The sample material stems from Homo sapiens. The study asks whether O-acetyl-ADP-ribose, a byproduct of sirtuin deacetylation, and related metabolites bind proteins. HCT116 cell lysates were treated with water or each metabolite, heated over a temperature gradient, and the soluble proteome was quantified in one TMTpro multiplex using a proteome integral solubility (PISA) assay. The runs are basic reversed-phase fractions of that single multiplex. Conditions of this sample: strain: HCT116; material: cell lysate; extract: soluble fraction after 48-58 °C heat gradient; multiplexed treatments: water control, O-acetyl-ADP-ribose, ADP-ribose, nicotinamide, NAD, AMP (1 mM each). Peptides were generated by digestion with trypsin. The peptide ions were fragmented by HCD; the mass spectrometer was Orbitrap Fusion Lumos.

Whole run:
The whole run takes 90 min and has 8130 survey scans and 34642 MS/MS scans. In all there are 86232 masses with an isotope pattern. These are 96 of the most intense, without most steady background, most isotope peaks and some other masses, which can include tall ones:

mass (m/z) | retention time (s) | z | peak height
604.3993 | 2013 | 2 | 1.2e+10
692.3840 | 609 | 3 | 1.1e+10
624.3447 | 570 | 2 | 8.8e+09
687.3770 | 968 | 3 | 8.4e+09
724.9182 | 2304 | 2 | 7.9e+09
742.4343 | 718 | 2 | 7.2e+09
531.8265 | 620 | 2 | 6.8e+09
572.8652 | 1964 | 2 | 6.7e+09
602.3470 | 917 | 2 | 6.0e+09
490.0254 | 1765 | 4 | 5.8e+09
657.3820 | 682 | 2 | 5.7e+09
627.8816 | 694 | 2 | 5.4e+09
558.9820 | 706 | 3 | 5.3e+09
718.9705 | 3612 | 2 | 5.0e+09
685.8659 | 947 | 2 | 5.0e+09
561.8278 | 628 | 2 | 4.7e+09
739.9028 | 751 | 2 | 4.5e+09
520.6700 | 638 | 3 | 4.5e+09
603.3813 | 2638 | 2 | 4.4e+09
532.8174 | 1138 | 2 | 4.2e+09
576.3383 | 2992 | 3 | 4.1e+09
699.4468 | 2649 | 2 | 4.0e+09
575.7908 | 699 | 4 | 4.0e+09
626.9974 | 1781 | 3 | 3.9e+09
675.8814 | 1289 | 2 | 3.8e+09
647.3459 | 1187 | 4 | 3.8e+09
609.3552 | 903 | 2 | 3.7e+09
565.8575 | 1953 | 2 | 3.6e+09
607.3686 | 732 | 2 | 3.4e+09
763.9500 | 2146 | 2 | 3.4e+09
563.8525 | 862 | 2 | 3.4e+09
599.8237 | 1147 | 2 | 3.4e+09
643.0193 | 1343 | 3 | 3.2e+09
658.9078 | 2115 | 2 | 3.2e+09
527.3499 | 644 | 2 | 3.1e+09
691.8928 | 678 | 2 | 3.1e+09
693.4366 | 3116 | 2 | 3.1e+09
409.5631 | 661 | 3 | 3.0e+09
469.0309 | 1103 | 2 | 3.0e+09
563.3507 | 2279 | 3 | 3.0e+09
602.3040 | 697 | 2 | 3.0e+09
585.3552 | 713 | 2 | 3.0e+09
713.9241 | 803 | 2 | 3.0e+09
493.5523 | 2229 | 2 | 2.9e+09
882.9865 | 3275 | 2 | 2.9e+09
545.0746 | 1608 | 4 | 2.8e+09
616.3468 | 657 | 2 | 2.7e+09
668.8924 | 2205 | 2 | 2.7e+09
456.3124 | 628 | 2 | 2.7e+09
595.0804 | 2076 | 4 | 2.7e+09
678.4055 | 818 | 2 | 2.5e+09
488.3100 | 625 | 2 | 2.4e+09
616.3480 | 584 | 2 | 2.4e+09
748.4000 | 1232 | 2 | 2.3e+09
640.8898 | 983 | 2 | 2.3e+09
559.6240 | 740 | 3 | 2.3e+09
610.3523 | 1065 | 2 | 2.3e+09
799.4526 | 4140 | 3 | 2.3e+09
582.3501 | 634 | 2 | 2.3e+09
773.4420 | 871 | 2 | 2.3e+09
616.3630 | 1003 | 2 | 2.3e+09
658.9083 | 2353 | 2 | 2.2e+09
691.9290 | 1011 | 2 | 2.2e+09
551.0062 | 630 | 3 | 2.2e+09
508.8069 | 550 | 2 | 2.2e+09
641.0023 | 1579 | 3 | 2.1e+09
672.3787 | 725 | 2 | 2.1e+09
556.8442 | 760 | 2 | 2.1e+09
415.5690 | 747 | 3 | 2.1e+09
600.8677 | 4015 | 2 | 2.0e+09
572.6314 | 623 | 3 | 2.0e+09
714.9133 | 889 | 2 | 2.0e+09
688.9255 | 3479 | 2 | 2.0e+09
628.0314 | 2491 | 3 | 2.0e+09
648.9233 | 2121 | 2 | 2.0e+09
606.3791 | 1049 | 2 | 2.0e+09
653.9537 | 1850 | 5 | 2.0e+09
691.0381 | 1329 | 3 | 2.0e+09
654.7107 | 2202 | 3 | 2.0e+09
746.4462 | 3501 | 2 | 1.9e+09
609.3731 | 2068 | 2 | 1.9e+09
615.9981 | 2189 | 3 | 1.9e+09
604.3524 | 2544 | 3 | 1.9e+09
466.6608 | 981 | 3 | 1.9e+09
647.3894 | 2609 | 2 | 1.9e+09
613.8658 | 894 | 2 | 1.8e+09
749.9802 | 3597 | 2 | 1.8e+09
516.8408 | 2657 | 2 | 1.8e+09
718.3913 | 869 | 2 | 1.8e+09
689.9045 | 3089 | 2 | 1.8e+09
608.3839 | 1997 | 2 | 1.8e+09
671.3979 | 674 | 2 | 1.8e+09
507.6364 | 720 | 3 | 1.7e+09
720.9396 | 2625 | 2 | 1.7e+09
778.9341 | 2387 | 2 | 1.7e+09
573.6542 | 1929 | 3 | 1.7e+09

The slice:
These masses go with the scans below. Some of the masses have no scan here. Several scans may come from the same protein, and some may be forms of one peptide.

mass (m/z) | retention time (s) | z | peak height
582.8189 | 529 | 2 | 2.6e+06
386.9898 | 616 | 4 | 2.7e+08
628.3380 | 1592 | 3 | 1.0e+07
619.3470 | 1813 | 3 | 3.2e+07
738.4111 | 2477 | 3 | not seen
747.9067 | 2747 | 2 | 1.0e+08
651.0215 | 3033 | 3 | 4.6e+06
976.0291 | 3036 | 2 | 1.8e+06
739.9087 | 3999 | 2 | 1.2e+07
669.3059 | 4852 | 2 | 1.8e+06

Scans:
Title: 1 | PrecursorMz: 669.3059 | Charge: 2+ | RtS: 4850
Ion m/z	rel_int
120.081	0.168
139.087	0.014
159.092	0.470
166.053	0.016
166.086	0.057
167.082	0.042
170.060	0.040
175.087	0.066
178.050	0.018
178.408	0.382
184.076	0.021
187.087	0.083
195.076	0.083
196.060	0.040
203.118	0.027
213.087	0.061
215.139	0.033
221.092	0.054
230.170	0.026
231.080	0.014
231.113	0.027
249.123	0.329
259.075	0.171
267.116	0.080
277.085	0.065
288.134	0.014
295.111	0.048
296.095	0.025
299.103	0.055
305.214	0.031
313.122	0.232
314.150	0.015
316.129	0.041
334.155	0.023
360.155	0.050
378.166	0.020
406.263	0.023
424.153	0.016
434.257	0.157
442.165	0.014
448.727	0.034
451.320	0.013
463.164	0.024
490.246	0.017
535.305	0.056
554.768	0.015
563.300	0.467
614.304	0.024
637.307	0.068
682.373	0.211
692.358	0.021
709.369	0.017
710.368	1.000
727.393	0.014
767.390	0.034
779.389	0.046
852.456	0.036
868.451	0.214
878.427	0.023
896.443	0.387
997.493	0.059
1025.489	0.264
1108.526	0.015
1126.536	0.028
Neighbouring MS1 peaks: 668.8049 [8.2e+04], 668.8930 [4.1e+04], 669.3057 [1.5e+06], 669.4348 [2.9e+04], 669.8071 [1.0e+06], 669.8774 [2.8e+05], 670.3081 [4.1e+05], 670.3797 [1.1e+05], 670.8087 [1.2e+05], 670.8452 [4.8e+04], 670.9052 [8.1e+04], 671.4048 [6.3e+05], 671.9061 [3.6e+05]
Explained peaks: 166.086 y1 +F, 313.122 y2 +M[+15.9949], 442.165 y3 +E, 434.257 b1 +[+304.2071]-E, 563.300 b2 +E, 710.368 b3 +F, 896.443 b4 +W, 1025.489 b5 +E, 249.123 y2-CH4SO, 295.111 y2-H2O, 378.166 y3-CH4SO, 424.153 y3-H2O, 692.358 b3-H2O, 1108.526 b6-CH4SO, 406.263 a1, 535.305 a2, 682.373 a3, 868.451 a4, 997.493 a5, 637.307 p-CH4SO 2+, 259.075 int. EM[+15.9949]-H2O, 277.085 int. EM[+15.9949], 288.134 int. WE-CO, 316.129 int. WE, 334.155 int. FW, 463.164 int. WEM[+15.9949], 120.081 immonium F, 159.092 immonium W, 305.214 intact tag
Candidate peptides:
  [+304.2071]-EEFWEM[+15.9949]F [secure, 99%]

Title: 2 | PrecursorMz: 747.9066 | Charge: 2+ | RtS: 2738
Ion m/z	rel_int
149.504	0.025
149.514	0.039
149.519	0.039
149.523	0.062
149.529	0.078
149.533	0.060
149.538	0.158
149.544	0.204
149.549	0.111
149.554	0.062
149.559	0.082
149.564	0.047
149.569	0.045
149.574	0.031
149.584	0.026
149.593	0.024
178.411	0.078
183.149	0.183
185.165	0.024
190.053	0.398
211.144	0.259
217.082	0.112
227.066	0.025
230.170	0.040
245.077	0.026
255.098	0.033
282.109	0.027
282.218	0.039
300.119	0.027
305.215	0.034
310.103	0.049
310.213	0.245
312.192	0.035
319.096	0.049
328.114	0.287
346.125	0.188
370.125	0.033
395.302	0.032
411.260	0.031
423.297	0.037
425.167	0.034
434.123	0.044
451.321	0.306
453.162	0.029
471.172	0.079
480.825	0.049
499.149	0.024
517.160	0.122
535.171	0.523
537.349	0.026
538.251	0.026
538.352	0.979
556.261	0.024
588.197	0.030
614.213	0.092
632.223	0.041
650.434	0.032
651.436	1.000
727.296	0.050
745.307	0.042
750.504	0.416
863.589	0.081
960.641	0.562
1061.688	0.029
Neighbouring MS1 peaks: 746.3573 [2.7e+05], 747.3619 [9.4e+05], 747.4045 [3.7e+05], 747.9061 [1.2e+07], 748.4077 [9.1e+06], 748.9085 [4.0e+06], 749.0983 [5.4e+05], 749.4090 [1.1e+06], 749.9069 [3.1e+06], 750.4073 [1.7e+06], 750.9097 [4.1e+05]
Explained peaks: 451.321 y1 +K[+304.2071], 538.352 y2 +S, 651.436 y3 +I, 750.504 y4 +V, 863.589 y5 +L, 960.641 y6 +P, 480.825 y6 2+, 1061.688 y7 +T, 190.053 b1 +[+42.0106]-M[+15.9949], 319.096 b2 +E, 434.123 b3 +D, 535.171 b4 +T, 632.223 b5 +P, 745.307 b6 +L, 423.297 y5-H2O 2+, 255.098 b2-CH4SO, 370.125 b3-CH4SO, 471.172 b4-CH4SO, 517.160 b4-H2O, 614.213 b5-H2O, 727.296 b6-H2O, 183.149 int. PL-CO, 211.144 int. PL, 217.082 int. DT, 227.066 int. ED-H2O, 245.077 int. ED, 310.213 int. PLV, 312.192 int. TPL, 328.114 int. EDT-H2O, 346.125 int. EDT, 411.260 int. TPLV, 305.215 intact tag
Candidate peptides:
  [+42.0106]-M[+15.9949]EDTPLVISK[+304.2071] [secure, 99%]

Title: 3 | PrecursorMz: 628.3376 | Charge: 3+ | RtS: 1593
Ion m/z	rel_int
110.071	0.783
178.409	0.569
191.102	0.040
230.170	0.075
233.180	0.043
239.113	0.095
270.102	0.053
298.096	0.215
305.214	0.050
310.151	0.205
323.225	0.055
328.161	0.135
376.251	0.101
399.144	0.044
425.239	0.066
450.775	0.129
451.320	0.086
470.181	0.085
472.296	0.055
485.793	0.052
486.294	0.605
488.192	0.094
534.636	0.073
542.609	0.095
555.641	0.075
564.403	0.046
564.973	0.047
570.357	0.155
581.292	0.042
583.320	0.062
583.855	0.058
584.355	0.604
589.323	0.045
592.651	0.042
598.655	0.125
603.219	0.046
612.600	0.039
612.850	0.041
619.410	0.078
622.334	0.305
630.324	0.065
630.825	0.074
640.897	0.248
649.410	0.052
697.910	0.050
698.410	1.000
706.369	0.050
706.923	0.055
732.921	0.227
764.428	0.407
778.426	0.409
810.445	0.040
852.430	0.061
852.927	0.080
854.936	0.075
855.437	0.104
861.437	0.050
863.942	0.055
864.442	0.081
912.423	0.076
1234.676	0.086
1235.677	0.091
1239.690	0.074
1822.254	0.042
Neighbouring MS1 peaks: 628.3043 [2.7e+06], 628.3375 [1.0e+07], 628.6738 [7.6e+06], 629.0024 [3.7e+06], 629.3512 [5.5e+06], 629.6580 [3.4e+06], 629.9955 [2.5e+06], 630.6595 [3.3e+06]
Explained peaks: no ion series assigned
Candidate peptides: none found

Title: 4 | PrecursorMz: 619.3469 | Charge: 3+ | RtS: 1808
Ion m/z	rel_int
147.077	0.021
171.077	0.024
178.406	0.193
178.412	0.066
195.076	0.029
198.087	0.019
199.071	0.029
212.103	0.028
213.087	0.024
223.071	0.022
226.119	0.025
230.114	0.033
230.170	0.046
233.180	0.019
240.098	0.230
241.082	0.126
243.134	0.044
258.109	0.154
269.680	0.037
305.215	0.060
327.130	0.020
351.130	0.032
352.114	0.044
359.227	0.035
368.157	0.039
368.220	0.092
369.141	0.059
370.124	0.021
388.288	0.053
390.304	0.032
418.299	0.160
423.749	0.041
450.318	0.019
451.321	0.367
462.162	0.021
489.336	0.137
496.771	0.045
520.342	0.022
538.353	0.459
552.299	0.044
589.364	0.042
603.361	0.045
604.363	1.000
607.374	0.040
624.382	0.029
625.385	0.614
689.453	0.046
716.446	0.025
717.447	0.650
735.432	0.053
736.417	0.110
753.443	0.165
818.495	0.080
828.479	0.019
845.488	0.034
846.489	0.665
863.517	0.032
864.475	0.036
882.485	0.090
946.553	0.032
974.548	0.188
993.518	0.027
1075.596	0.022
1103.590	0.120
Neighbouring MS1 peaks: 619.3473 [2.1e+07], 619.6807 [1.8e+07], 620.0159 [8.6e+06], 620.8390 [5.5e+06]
Explained peaks: 451.321 y1 +K[+304.2071], 538.353 y2 +S, 269.680 y2 2+, 625.385 y3 +S, 753.443 y4 +Q, 882.485 y5 +E, 418.299 b1 +[+304.2071]-L, 489.336 b2 +A, 604.363 b3 +D, 717.447 b4 +L, 846.489 b5 +E, 974.548 b6 +Q, 1103.590 b7 +E, 520.342 y2-H2O, 607.374 y3-H2O, 735.432 y4-H2O, 736.417 y4-NH3, 368.220 y4-H2O 2+, 864.475 y5-H2O, 993.518 y6-NH3, 496.771 y6-H2O 2+, 828.479 b5-H2O, 390.304 a1, 689.453 a4, 818.495 a5, 946.553 a6, 1075.596 a7, 230.114 int. EQ-CO, 240.098 int. EQ-H2O, 243.134 int. LE, 258.109 int. EQ, 305.215 intact tag
Candidate peptides:
  [+304.2071]-LADLEQEQSSK[+304.2071] [secure, 99%]

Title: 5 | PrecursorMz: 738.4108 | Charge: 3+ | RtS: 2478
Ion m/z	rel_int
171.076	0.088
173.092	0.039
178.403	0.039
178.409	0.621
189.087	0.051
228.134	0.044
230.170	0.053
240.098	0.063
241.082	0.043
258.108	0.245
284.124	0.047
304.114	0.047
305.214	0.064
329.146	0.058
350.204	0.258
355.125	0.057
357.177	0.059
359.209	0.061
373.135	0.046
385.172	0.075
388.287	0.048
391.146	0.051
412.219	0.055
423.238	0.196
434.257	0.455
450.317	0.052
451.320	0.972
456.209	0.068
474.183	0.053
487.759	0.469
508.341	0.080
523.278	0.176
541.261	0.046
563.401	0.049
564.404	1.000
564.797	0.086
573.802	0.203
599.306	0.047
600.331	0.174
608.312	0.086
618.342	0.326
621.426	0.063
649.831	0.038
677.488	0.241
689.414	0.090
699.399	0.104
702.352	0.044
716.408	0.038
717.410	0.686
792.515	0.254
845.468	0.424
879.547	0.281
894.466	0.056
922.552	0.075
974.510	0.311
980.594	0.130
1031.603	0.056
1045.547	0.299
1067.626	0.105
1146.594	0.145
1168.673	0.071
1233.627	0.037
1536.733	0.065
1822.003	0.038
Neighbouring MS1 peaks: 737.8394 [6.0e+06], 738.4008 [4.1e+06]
Explained peaks: 451.320 y1 +K[+304.2071], 564.404 y2 +L, 677.488 y3 +I, 792.515 y4 +D, 879.547 y5 +S, 980.594 y6 +T, 1067.626 y7 +S, 1168.673 y8 +T, 434.257 b1 +[+304.2071]-E, 618.342 b3 +PS, 717.410 b4 +V, 845.468 b5 +Q, 974.510 b6 +E, 1045.547 b7 +A, 1146.594 b8 +T, 1233.627 b9 +S, 1536.733 b12 +TSD, 600.331 b3-H2O, 699.399 b4-H2O, 689.414 a4, 171.076 int. TS-H2O, 173.092 int. AT, 189.087 int. TS, 228.134 int. VQ, 240.098 int. QE-H2O, 258.108 int. QE, 304.114 int. TSD, 329.146 int. QEA, 357.177 int. VQE, 391.146 int. STSD, 412.219 int. PSVQ, 541.261 int. PSVQE, 305.214 intact tag
Candidate peptides:
  [+304.2071]-EPSVQEATSTSDILK[+304.2071] [secure, 99%]

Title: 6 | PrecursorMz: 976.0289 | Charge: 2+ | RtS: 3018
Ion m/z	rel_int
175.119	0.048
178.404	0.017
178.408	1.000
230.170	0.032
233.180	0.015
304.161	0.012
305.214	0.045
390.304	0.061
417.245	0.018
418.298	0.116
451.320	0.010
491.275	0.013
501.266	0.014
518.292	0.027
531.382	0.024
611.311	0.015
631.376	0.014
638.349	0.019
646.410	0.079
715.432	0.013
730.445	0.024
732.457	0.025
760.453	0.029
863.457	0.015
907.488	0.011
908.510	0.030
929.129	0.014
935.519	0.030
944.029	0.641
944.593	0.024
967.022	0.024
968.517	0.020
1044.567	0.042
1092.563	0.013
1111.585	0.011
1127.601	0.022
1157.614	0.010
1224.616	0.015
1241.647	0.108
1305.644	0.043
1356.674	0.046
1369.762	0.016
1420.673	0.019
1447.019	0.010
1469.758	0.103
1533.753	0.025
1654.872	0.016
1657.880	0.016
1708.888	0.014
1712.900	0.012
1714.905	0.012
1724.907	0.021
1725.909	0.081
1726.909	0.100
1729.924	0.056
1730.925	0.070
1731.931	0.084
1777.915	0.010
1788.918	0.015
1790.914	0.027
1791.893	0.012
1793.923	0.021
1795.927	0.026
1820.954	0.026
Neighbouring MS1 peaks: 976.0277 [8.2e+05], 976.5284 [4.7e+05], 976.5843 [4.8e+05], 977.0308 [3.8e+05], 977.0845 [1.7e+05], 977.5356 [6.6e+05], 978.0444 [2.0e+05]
Explained peaks: 175.119 y1 +R, 304.161 y2 +E, 417.245 y3 +L, 518.292 y4 +T, 631.376 y5 +I, 730.445 y6 +V, 1044.567 y9 +GQE, 1305.644 y11 +NM[+15.9949], 1420.673 y12 +D, 1533.753 y13 +I, 418.298 b1 +[+304.2071]-I, 531.382 b2 +I, 646.410 b3 +D, 760.453 b4 +N, 907.488 b5 +M[+15.9949], 1092.563 b7 +GQ, 501.266 y4-NH3, 1127.601 y10-CH4SO, 1241.647 y11-CH4SO, 1356.674 y12-CH4SO, 1469.758 y13-CH4SO, 1157.614 b8-CH4SO, 1369.762 b10-CH4SO, 390.304 a1, 732.457 a4, 944.029 p-CH4SO 2+, 967.022 p-H2O 2+, 305.214 intact tag
Candidate peptides:
  [+304.2071]-IIDNM[+15.9949]GQEVITLER [secure, 99%]

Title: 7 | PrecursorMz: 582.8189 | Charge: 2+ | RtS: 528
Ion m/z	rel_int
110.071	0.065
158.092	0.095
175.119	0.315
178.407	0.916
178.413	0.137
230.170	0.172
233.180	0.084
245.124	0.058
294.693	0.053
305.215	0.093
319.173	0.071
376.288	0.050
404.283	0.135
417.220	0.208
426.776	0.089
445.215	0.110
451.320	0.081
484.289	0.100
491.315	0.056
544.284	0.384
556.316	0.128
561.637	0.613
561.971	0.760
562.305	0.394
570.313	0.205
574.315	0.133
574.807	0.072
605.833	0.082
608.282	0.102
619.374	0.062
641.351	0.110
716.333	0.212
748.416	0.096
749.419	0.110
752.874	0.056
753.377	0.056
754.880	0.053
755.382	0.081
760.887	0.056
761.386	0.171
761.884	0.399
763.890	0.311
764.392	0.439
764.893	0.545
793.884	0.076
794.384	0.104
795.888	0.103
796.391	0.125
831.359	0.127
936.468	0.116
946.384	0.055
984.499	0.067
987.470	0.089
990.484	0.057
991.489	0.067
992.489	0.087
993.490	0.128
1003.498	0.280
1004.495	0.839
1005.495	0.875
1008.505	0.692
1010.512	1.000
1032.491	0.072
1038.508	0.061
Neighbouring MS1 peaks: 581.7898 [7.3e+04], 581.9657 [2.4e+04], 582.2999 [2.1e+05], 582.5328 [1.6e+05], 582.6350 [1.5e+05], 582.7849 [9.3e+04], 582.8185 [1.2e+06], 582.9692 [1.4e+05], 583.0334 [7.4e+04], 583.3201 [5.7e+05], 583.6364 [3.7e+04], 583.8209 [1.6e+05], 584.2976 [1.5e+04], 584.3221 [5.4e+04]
Explained peaks: 175.119 y1 +R, 417.220 y4 +AGN, 404.283 b1 +[+304.2071]-V, 491.315 b2 +S, 619.374 b3 +Q, 748.416 b4 +E, 158.092 y1-NH3, 376.288 a1, 305.215 intact tag
Candidate peptides:
  [+304.2071]-VSQEAGNR [uncertain, 60%]

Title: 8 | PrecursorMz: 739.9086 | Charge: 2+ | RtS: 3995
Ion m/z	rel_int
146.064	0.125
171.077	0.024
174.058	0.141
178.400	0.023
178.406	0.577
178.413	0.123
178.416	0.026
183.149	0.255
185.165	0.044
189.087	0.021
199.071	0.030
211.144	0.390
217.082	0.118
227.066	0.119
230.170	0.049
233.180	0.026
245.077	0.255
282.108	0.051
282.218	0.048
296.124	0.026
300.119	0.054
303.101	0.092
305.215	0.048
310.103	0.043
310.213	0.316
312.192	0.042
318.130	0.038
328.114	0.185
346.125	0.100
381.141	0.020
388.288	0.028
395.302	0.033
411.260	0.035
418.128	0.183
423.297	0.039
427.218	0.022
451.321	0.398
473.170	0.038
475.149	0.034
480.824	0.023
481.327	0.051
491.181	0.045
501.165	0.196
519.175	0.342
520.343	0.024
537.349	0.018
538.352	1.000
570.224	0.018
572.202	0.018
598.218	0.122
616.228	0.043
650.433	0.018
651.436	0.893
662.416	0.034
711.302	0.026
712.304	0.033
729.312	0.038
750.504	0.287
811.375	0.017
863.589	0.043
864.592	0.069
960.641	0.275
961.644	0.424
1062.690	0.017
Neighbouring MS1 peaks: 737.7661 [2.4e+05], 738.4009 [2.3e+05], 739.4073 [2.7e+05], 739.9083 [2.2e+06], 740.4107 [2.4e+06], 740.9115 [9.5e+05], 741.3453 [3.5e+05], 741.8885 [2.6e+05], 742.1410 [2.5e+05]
Compared with scan 2, this peptide measures about 16.00 Da lighter. Recurring here: that scan's y1, y2, y3, y4, y5, y6 and y6 2+. Shifted by that mass: that scan's b1 to 174.058, b2 to 303.101, b3 to 418.128, b4 to 519.175, b5 to 616.228.
Explained peaks: 451.321 y1 +K[+304.2071], 538.352 y2 +S, 651.436 y3 +I, 750.504 y4 +V, 863.589 y5 +L, 960.641 y6 +P, 480.824 y6 2+, 174.058 b1 +[+42.0106]-M, 303.101 b2 +E, 418.128 b3 +D, 519.175 b4 +T, 616.228 b5 +P, 729.312 b6 +L, 520.343 y2-H2O, 423.297 y5-H2O 2+, 501.165 b4-H2O, 598.218 b5-H2O, 711.302 b6-H2O, 146.064 a1, 491.181 a4, 183.149 int. PL-CO, 189.087 int. DT-CO, 199.071 int. DT-H2O, 211.144 int. PL, 217.082 int. DT, 227.066 int. ED-H2O, 245.077 int. ED, 310.213 int. PLV, 312.192 int. TPL, 328.114 int. EDT-H2O, 346.125 int. EDT, 411.260 int. TPLV, 427.218 int. DTPL, 305.215 intact tag
Candidate peptides:
  [+42.0106]-MEDTPLVISK[+304.2071] [secure, 99%]

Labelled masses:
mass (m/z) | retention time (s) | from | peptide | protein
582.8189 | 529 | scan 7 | [+304.2071]-VSQEAGNR (uncertain) | PSMG3, if the peptide is right
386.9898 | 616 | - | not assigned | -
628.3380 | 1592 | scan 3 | not assigned | -
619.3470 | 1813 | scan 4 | [+304.2071]-LADLEQEQSSK[+304.2071] | SARG
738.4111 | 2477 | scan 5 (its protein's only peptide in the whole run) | [+304.2071]-EPSVQEATSTSDILK[+304.2071] | SRRM1 (rests on one peptide)
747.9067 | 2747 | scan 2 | [+42.0106]-M[+15.9949]EDTPLVISK[+304.2071] | PSMG3
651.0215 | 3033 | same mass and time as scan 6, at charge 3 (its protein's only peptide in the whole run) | [+304.2071]-IIDNM[+15.9949]GQEVITLER | PLSCR1 (rests on one peptide)
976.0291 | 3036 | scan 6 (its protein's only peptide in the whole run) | [+304.2071]-IIDNM[+15.9949]GQEVITLER | PLSCR1 (rests on one peptide)
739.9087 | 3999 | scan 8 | [+42.0106]-MEDTPLVISK[+304.2071] | PSMG3
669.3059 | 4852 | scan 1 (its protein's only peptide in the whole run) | [+304.2071]-EEFWEM[+15.9949]F | DHCR24 (rests on one peptide)